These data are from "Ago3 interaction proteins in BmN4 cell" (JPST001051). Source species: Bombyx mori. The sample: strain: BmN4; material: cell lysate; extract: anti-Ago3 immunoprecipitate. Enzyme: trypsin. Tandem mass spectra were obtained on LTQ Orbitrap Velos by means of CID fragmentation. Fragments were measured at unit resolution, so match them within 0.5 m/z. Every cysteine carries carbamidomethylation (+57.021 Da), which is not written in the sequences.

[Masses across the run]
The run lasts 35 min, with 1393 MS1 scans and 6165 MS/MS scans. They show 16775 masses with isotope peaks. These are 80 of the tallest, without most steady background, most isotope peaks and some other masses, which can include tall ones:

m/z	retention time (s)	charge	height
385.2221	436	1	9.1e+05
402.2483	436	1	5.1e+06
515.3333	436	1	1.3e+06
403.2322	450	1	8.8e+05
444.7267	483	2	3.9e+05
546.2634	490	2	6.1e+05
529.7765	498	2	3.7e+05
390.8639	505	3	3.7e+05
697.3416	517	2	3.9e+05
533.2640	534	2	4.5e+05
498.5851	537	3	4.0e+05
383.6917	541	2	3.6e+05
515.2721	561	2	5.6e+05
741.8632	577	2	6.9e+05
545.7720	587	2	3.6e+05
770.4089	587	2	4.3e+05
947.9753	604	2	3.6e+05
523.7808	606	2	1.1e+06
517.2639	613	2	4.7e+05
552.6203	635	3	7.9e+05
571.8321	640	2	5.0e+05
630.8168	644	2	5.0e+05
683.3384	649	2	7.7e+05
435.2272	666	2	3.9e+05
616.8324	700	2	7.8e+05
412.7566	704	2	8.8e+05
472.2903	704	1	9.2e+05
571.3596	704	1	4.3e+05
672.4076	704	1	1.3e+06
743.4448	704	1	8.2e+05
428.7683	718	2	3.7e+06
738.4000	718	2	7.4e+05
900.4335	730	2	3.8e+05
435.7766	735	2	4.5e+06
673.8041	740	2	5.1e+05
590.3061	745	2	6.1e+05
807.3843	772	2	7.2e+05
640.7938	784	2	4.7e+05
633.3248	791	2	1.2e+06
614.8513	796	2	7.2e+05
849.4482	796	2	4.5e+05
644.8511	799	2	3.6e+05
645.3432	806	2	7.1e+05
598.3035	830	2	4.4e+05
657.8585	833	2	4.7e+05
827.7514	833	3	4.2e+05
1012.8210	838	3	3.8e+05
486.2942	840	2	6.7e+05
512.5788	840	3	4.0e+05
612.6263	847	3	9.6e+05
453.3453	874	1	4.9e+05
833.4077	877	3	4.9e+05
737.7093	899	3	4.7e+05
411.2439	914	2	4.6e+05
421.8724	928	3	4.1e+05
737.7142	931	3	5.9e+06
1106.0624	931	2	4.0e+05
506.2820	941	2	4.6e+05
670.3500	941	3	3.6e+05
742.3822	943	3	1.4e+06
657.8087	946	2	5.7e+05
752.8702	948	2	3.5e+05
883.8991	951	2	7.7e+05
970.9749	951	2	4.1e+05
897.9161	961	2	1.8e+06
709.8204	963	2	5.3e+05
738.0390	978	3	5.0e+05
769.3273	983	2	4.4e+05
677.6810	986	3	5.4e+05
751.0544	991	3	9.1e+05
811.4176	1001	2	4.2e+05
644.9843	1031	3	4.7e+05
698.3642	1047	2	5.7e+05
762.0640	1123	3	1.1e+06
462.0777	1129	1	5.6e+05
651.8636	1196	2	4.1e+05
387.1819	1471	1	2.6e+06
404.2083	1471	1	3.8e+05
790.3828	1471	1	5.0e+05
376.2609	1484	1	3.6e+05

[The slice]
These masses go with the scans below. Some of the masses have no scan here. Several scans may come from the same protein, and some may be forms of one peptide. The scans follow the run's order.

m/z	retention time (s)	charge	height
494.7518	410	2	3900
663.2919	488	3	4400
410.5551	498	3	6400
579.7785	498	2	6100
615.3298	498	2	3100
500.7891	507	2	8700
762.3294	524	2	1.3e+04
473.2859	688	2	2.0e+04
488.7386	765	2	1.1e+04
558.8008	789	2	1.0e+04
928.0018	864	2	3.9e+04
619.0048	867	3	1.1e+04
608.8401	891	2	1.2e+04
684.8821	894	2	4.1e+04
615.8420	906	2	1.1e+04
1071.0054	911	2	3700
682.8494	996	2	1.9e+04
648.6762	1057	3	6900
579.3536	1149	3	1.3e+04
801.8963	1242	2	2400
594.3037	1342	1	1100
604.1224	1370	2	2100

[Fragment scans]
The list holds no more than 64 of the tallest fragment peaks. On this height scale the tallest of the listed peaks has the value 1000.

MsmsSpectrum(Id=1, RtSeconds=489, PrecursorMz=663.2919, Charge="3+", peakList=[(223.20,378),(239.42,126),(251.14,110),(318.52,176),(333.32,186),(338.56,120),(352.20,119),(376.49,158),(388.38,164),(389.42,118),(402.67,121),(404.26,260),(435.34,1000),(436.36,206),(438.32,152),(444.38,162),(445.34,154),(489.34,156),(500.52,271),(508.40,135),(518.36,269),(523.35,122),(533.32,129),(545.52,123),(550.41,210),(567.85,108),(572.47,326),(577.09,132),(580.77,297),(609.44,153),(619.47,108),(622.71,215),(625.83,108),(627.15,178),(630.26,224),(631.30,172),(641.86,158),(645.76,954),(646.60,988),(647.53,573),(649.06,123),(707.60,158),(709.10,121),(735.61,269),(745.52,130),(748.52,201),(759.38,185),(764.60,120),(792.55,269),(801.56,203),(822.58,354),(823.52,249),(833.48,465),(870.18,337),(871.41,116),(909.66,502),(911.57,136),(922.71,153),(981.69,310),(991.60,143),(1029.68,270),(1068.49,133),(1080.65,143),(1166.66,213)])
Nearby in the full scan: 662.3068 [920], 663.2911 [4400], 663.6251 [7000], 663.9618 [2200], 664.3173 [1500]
Interpreted peaks:
435.34,y3 +PYR
572.47,y4 +H
735.61,y5 +Y
822.58,y6 +S
909.66,y7 +S
641.86,y12^2
388.38,b3 +SYH
619.47,b6 +GSS
1166.66,b13
709.10,b15^2 +SY
223.20,a2 or b4^2
436.36,y3+i
Top candidate: SYHGSSSGSASASSYHPYR
Confidence: 99%
Close rivals: none in contention

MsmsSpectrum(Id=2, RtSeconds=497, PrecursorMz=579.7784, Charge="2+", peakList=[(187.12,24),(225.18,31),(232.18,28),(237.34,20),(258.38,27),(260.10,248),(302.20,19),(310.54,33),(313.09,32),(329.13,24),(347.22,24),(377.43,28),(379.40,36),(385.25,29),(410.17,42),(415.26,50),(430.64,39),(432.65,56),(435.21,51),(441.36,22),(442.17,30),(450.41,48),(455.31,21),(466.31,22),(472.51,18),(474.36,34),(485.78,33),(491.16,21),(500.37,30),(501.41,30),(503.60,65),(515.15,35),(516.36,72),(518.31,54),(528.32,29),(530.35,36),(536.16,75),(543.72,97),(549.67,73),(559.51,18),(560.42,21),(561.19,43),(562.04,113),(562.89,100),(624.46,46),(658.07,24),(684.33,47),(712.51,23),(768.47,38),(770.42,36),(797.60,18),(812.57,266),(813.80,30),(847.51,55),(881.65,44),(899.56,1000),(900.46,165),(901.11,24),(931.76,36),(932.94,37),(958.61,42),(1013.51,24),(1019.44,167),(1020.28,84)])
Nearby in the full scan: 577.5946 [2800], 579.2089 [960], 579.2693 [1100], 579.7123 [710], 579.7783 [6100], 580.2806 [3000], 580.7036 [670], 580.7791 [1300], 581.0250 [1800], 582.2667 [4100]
Interpreted peaks:
624.46,y5
899.56,y8 +STS
260.10,b2 +VC
232.18,a2
812.57,y7 or b7
900.46,y8+i
Top candidate: VCSTSNYTVK
Confidence: 95%
Close rivals: none in contention

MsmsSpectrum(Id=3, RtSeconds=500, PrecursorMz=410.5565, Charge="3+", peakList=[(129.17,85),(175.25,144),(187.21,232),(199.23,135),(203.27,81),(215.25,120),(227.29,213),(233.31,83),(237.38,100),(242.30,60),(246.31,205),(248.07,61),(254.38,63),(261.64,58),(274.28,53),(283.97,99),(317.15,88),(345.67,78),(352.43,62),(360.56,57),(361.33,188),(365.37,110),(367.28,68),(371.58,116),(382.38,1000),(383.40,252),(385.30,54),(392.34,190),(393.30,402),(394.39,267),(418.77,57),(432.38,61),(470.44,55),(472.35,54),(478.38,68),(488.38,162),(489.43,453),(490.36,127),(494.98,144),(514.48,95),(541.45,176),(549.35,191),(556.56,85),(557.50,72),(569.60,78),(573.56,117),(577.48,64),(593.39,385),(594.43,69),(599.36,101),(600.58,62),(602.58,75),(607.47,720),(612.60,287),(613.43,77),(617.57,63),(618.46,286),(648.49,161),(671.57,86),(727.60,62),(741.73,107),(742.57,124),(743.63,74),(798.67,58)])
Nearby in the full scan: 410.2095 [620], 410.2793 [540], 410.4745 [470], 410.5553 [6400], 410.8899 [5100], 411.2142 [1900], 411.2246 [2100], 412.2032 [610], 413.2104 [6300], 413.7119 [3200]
Interpreted peaks:
175.25,y1 +R
489.43,y4 +NLS
618.46,y5 +E
385.30,b4
541.45,b6 +VG
612.60,b7 +A
371.58,b8^2 +E
472.35,y4-NH3
367.28,b4-H2O
490.36,y4+i
613.43,b7+i
Top candidate: STPVVGAENLSR
Confidence: 98%
Close rivals: none in contention

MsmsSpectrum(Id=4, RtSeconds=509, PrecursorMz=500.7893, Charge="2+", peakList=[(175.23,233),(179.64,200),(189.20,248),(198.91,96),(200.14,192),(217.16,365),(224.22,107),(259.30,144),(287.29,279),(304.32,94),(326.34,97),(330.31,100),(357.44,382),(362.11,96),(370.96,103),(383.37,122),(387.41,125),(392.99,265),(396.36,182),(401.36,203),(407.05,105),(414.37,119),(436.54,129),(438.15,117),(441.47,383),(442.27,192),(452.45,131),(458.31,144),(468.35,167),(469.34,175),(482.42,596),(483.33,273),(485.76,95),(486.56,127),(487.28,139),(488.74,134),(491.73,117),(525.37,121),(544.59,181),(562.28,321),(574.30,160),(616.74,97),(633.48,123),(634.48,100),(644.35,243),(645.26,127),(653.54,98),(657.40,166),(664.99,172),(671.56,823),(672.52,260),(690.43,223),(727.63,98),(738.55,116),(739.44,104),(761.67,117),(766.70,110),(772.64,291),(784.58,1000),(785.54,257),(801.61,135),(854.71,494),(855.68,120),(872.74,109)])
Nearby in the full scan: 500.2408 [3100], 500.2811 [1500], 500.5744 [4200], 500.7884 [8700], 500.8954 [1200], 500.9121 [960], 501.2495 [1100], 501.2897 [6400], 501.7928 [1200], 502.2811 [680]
Interpreted peaks:
357.44,y3 +PLK
486.56,y4 +E
671.56,y6 +GK
784.58,y7 +I
392.99,y7^2
217.16,b2 +SE
330.31,b3 +I
387.41,b4 +G
644.35,b6 +KE
854.71,b8 +PL
189.20,a2
645.26,b6+i
672.52,y6+i
785.54,y7+i
855.68,b8+i
Top candidate: SEIGKEPLK
Confidence: 99%
Close rivals: none in contention

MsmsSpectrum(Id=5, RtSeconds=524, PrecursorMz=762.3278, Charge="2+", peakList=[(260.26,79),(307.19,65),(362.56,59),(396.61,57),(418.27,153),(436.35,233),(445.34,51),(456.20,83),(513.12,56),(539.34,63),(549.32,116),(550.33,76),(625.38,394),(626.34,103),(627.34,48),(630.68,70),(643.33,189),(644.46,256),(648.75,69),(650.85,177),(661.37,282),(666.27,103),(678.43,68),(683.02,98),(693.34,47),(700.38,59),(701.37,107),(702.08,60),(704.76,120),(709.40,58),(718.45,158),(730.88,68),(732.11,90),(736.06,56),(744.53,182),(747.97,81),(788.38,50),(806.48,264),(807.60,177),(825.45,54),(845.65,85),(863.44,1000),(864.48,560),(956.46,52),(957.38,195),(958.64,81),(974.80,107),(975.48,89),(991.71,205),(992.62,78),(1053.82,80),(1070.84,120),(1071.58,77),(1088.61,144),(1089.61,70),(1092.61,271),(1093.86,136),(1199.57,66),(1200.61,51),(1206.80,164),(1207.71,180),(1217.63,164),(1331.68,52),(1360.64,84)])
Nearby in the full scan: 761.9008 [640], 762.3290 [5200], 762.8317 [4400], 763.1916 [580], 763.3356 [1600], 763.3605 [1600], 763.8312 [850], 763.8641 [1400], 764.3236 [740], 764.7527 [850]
Interpreted peaks:
307.19,y2 +CK
436.35,y3 +E
549.32,y4 +L
709.40,y5 +C
806.48,y6 +P
863.44,y7 +G
1092.61,y9 +TQ
661.37,b6
718.45,b7 +G
975.48,b9 +PC
1088.61,b10 +L
1217.63,b11 +E
418.27,y3-H2O
788.38,y6-H2O
643.33,b6-H2O
644.46,b6-NH3
700.38,b7-H2O
701.37,b7-NH3
1071.58,b10-NH3
1199.57,b11-H2O
1360.64,b12-NH3
807.60,y6+i
864.48,y7+i
1089.61,b10+i
Top candidate: STENTQGPCLECK
Confidence: 99%
Close rivals: none in contention

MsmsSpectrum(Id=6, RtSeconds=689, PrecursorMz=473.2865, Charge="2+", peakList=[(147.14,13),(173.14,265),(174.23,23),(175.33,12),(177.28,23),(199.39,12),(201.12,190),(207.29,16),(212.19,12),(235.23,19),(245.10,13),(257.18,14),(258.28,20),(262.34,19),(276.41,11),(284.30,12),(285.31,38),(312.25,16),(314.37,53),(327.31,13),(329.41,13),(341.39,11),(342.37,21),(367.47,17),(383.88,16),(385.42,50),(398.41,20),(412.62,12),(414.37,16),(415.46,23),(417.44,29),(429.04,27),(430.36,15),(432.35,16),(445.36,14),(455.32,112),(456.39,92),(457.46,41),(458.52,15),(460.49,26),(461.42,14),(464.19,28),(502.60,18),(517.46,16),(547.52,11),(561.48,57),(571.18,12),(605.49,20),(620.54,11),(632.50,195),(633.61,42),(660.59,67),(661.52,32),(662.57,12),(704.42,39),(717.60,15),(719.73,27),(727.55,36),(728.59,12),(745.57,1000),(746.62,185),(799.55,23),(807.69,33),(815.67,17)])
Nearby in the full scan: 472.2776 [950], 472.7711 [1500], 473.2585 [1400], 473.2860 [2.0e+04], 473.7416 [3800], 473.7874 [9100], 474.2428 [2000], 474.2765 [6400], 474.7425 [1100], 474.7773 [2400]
Interpreted peaks:
460.49,y4
561.48,y5 +T
632.50,y6 +A
745.57,y7 +I
201.12,b2 +TV
314.37,b3 +I
385.42,b4 +A
799.55,b8
258.28,y2-H2O
727.55,y7-H2O
173.14,a2
633.61,y6+i
746.62,y7+i
Top candidate: TVIATAIEK
Confidence: 99%
Close rivals: none in contention

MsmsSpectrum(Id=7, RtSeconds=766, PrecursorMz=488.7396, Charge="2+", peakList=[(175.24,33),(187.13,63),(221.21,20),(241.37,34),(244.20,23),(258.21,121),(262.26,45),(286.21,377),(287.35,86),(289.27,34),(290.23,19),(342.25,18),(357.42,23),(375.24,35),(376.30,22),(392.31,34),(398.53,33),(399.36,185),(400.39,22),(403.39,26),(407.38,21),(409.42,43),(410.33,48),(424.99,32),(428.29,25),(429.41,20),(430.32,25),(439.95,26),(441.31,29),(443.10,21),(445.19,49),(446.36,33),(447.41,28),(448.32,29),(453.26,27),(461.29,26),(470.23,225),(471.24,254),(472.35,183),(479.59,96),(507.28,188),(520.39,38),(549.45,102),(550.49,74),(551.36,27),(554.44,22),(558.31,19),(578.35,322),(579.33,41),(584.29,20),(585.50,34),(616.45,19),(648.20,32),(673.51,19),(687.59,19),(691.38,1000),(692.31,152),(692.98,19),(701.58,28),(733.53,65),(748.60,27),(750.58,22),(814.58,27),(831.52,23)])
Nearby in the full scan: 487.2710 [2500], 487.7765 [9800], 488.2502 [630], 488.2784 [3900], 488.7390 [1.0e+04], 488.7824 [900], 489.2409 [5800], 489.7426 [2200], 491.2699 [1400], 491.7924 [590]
Interpreted peaks:
175.24,y1 +R
392.31,y3 +CG
507.28,y4 +D
578.35,y5 +A
691.38,y6 +L
286.21,b2 +VW
399.36,b3 +L
470.23,b4 +A
585.50,b5 +D
375.24,y3-NH3
258.21,a2
479.59,p-H2O^2
400.39,b3+i
579.33,y5+i
692.31,y6+i
Top candidate: VWLADCGR
Confidence: 98%
Close rivals: none in contention

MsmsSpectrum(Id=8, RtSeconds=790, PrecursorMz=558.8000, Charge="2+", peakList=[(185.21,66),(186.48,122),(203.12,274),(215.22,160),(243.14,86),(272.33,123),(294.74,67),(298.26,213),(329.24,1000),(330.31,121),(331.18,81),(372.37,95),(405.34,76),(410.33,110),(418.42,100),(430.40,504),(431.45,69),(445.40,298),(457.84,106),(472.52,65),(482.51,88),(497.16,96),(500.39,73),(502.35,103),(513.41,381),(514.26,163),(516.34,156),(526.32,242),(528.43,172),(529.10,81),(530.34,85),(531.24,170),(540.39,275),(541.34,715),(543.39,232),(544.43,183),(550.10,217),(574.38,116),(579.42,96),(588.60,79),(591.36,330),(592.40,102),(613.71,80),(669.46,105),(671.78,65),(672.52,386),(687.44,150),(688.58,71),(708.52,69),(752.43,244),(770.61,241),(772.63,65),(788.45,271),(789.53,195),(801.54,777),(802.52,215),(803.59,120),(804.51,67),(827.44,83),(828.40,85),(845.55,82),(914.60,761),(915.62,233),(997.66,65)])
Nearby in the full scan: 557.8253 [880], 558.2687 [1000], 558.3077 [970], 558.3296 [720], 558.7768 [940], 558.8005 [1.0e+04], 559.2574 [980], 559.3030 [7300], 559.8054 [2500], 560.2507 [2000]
Interpreted peaks:
272.33,y2 +PR
329.24,y3 +G
430.40,y4 +T
543.39,y5 +L
672.52,y6 +E
801.54,y7 +E
914.60,y8 +L
457.84,y8^2
203.12,b2 +TT
445.40,b4 +LE
574.38,b5 +E
687.44,b6 +L
788.45,b7 +T
845.55,b8 +G
997.66,y9-H2O
185.21,b2-H2O
298.26,b3-H2O
669.46,b6-H2O
827.44,b8-H2O
550.10,p-H2O^2
431.45,y4+i
688.58,b6+i
802.52,y7+i
915.62,y8+i
Top candidate: TTLEELTGPR
Confidence: 99%
Close rivals: none in contention

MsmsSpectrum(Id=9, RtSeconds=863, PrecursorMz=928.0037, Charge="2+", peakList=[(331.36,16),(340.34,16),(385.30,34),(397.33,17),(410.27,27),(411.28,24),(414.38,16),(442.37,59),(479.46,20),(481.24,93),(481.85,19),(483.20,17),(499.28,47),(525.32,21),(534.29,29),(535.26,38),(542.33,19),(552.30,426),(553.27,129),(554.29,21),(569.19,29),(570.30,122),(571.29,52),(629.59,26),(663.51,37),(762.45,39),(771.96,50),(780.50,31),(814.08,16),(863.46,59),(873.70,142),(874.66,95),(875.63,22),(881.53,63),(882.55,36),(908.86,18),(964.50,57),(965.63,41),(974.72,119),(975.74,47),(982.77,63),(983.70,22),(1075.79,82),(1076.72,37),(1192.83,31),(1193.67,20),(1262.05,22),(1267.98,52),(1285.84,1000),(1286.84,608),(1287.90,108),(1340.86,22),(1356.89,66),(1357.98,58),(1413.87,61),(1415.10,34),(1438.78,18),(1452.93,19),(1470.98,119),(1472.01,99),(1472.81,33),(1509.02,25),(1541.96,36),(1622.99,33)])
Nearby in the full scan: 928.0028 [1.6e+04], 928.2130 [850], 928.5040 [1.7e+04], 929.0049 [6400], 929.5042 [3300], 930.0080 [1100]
Interpreted peaks:
663.51,y7
873.70,y9 +PL
974.72,y10 +T
1075.79,y11 +T
1285.84,y13 +PL
1356.89,y14 +A
1413.87,y15 +G
1470.98,y16 +G
1541.96,y17 +A
385.30,b6
442.37,b7 +G
499.28,b8 +G
570.30,b9 +A
780.50,b11 +PL
881.53,b12 +T
982.77,b13 +T
1192.83,b15 +PL
1509.02,b19
1267.98,y13-H2O
1452.93,y16-H2O
481.24,b8-H2O
552.30,b9-H2O
762.45,b11-H2O
414.38,a7
553.27,b9-H2O+i
571.29,b9+i
874.66,y9+i
882.55,b12+i
975.74,y10+i
983.70,b13+i
1076.72,y11+i
1193.67,b15+i
1286.84,y13+i
1357.98,y14+i
1472.01,y16+i
Top candidate: GGGAAAGGAPLTTPLSSAALSK
Confidence: 90%
Close rivals: none in contention

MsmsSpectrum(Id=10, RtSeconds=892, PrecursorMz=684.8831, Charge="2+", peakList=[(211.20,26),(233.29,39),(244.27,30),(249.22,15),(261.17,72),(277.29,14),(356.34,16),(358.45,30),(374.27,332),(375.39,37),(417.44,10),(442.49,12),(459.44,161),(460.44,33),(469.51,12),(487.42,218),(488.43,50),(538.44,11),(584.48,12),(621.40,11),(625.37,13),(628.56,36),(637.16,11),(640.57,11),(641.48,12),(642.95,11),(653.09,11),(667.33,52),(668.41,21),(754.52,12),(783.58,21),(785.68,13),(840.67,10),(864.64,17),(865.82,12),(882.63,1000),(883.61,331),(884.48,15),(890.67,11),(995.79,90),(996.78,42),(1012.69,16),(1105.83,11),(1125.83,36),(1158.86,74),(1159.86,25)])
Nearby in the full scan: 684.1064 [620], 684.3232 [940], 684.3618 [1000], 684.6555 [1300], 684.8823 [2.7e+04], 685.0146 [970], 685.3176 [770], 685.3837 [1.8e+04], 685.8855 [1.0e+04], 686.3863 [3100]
Interpreted peaks:
244.27,y2 +PK
358.45,y3 +N
882.63,y8
995.79,y9 +L
1158.86,y10 +Y
628.56,y11^2 +P
211.20,b2 +LP
374.27,b3 +Y
1125.83,b10
459.44,a4
487.42,y4 or b4
375.39,b3+i
883.61,y8+i
996.78,y9+i
1159.86,y10+i
Top candidate: LPYLPVAQENPK
Confidence: 99%
Close rivals: none in contention

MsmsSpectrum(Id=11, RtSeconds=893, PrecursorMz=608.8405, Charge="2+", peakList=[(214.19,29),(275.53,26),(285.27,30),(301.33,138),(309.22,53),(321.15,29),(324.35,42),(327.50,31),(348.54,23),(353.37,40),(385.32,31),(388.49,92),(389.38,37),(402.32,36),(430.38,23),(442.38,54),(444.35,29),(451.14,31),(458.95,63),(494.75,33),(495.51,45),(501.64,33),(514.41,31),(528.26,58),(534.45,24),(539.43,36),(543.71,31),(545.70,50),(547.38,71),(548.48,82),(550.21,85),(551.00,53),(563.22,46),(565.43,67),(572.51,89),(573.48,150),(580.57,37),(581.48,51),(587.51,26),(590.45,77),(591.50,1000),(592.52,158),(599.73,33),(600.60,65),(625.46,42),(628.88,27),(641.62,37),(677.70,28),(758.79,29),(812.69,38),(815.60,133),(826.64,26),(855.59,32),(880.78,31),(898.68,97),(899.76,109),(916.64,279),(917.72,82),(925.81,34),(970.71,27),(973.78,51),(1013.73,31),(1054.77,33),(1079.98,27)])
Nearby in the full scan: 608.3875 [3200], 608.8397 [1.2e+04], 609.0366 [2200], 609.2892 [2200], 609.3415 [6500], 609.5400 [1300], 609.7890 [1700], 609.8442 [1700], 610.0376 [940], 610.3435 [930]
Interpreted peaks:
388.49,y3 +LQK
501.64,y4 +L
572.51,y5 +A
815.60,y8 +GSV
916.64,y9 +T
301.33,b2 +WN
402.32,b3 +T
898.68,y9-H2O
899.76,y9-NH3
1013.73,y10-NH3
385.32,b3-NH3
442.38,b4-NH3
528.26,b5-H2O
917.72,y9+i
Top candidate: WNTGSVALLQK
Confidence: 99%
Close rivals: none in contention

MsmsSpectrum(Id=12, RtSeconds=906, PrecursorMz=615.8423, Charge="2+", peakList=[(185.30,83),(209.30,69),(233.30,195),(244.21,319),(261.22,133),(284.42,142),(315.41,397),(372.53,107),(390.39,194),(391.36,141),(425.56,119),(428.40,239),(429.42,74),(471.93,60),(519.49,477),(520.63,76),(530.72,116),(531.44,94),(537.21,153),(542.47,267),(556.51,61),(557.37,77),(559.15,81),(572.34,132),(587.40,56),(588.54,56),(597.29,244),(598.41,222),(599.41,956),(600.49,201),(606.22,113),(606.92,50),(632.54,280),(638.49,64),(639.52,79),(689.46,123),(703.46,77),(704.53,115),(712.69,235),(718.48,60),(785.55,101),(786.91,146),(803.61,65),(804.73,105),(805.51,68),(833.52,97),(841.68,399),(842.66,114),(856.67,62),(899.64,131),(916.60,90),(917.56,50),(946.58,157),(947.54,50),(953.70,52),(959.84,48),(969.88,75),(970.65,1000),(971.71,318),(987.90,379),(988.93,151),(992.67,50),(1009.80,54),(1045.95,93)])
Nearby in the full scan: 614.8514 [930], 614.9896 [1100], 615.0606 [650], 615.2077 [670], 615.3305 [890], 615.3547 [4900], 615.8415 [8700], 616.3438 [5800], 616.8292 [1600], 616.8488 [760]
Interpreted peaks:
244.21,y2 +PK
315.41,y3 +A
428.40,y4 +I
542.47,y5 +N
599.41,y6 +G
712.69,y7 +L
841.68,y8 +E
970.65,y9 +E
261.22,b2 +FI
390.39,b3 +E
519.49,b4 +E
632.54,b5 +L
689.46,b6 +G
803.61,b7 +N
916.60,b8 +I
987.90,b9 +A
953.70,y9-NH3
372.53,b3-H2O
785.55,b7-H2O
899.64,b8-NH3
969.88,b9-H2O
233.30,a2
606.92,p-H2O^2
429.42,y4+i
520.63,b4+i
600.49,y6+i
842.66,y8+i
917.56,b8+i
971.71,y9+i
988.93,b9+i
Top candidate: FIEELGNIAPK
Confidence: 99%
Close rivals: none in contention

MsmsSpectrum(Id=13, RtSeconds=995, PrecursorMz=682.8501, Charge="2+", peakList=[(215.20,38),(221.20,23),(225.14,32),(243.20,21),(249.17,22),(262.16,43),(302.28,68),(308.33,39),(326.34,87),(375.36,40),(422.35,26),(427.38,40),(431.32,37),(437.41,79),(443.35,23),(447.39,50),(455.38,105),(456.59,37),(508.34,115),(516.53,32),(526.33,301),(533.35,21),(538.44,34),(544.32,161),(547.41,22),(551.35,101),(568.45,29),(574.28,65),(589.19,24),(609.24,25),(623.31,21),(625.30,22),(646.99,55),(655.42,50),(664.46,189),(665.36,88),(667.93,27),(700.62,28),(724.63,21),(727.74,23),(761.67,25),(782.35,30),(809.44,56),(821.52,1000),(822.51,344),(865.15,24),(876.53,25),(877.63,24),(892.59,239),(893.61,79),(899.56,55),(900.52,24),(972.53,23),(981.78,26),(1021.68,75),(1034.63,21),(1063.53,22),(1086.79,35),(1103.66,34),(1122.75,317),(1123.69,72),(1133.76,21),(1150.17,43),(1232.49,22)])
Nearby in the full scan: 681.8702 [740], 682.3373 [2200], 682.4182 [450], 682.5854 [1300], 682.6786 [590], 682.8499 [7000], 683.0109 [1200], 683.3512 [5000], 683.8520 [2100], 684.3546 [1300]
Interpreted peaks:
262.16,y2 +SR
375.36,y3 +L
538.44,y4 +Y
821.52,y6 +PW
892.59,y7 +A
1021.68,y8 +E
1122.75,y9 +T
243.20,b2 +EI
544.32,b5 +TEA
1103.66,b9
225.14,b2-H2O
326.34,b3-H2O
455.38,b4-H2O
526.33,b5-H2O
623.31,b6-H2O
809.44,b7-H2O
972.53,b8-H2O
215.20,a2
822.51,y6+i
893.61,y7+i
1123.69,y9+i
Top candidate: EITEAPWYLSR
Confidence: 99%
Close rivals: none in contention

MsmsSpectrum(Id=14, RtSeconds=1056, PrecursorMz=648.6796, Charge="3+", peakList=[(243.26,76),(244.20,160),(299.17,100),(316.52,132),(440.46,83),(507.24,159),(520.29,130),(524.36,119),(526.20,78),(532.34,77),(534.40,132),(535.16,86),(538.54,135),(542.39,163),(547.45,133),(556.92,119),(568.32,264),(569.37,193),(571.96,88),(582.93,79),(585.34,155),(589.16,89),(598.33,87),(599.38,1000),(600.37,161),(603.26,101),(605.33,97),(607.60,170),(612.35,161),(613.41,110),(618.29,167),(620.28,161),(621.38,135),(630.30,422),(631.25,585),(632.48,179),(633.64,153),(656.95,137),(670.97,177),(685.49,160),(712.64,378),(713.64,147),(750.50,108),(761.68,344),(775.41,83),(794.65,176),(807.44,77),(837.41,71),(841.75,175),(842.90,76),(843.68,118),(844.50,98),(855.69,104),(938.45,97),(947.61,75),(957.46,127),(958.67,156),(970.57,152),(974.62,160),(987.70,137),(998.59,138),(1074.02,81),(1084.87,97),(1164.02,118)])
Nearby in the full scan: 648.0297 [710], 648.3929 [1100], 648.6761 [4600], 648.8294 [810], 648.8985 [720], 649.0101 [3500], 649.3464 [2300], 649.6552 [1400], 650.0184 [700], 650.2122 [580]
Compared with scan 12, the neutral mass is about 713.35 Da heavier. Shared peaks include scan 12's y2, y5, y6, y7 and y9. Shifted by that mass: that scan's b2 to 974.62 (b8 here).
Interpreted peaks:
244.20,y2 +PK
542.39,y5 +NIA
599.38,y6 +G
712.64,y7 +L
970.57,y9 +EE
794.65,y14^2
974.62,b8
524.36,y5-H2O
568.32,b5-H2O
600.37,y6+i
713.64,y7+i
Top candidate: QEVNDKFIEELGNIAPK
Confidence: 90%
Close rivals: none in contention

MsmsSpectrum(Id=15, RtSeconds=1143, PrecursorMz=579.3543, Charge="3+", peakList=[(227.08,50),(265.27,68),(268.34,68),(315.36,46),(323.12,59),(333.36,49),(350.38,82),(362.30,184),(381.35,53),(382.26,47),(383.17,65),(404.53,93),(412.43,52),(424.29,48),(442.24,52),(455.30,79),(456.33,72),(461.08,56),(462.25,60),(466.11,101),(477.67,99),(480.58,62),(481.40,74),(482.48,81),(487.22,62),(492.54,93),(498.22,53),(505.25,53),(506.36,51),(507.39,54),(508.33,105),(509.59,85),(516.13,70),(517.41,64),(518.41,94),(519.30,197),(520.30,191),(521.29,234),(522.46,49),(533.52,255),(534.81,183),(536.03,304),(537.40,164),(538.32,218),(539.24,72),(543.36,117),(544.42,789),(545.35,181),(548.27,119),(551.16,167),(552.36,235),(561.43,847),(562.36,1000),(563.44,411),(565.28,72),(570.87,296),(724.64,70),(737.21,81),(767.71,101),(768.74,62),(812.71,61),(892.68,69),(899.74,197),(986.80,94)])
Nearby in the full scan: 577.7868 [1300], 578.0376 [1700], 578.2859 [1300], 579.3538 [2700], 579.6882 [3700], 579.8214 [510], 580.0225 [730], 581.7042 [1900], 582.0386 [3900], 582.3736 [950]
Interpreted peaks: none
Top candidate: unknown

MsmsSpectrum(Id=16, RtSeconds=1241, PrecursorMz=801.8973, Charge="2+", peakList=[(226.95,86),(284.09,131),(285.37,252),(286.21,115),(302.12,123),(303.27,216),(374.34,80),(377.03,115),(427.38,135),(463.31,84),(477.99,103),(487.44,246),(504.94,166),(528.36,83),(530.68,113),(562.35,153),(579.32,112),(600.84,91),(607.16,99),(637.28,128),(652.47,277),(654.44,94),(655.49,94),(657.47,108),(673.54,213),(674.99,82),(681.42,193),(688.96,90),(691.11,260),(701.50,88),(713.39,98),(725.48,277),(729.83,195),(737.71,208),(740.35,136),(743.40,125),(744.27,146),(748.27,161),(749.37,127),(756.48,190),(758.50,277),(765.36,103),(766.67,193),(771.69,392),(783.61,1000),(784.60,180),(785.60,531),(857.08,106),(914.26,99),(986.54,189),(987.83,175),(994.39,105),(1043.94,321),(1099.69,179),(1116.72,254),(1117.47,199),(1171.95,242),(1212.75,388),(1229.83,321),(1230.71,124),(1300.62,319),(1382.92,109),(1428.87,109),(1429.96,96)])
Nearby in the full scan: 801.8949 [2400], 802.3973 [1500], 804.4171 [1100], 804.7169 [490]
Interpreted peaks:
303.27,y3 +GAR
374.34,y4 +A
487.44,y5 +L
729.83,y7 +EL
1171.95,y11
1116.72,b10
1229.83,b11 +L
1300.62,b12 +A
1428.87,b14 +GA
285.37,y3-H2O
673.54,b6-NH3
743.40,b7-H2O
986.54,b9-NH3
1099.69,b10-NH3
1212.75,b11-NH3
1230.71,b11+i
1429.96,b14+i
Top candidate: DMNAEEALELLAGAR
Confidence: 80%
Close rivals: none in contention

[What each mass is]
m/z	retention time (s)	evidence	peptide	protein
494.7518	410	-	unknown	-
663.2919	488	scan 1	SYHGSSSGSASASSYHPYR	RRM domain-containing protein (A0A8R2HPR6)
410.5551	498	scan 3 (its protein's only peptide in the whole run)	STPVVGAENLSR	BTB domain-containing protein (A0A8R2LVX4) (rests on one peptide)
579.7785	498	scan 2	VCSTSNYTVK	RING finger protein 17 (A0A8R2AQT8)
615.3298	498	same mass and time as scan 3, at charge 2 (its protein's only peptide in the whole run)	STPVVGAENLSR	BTB domain-containing protein (A0A8R2LVX4) (rests on one peptide)
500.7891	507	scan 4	SEIGKEPLK	RING finger protein 17 (A0A8R2AQT8)
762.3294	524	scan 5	STENTQGPCLECK	RING finger protein 17 (A0A8R2AQT8)
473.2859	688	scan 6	TVIATAIEK	RING finger protein 17 (A0A8R2AQT8)
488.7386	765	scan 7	VWLADCGR	RING finger protein 17 (A0A8R2AQT8)
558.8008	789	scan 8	TTLEELTGPR	Uncharacterized protein (A0A8R2M1E4)
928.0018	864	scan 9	GGGAAAGGAPLTTPLSSAALSK	RRM domain-containing protein (A0A8R2HPR6)
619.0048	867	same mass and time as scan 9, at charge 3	GGGAAAGGAPLTTPLSSAALSK	RRM domain-containing protein (A0A8R2HPR6)
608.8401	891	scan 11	WNTGSVALLQK	RING finger protein 17 (A0A8R2AQT8)
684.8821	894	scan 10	LPYLPVAQENPK	RING finger protein 17 (A0A8R2AQT8)
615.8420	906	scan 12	FIEELGNIAPK	RING finger protein 17 (A0A8R2AQT8)
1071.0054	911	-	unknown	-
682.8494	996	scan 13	EITEAPWYLSR	RING finger protein 17 (A0A8R2AQT8)
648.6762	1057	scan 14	QEVNDKFIEELGNIAPK	RING finger protein 17 (A0A8R2AQT8)
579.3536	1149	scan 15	unknown	-
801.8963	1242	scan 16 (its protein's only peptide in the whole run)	DMNAEEALELLAGAR (uncertain)	UBA domain-containing protein (A0A8R2R0C0), if the peptide is right (rests on one peptide)
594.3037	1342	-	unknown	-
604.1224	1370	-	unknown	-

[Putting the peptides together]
- Scans 1 and 9: 2 peptides of RRM domain-containing protein (100127018, A0A8R2HPR6). These scans cover residues 357-378 and 496-514 of its 515 residues.
- Scans 2, 4, 5, 6, 7, 10, 11, 12, 13 and 14: 10 peptides of RING finger protein 17 (A0A8R2AQT8). These scans cover residues 127-139, 226-242, 318-326, 357-376, 663-672, 703-714, 806-813 and 851-861 of its 1700 residues.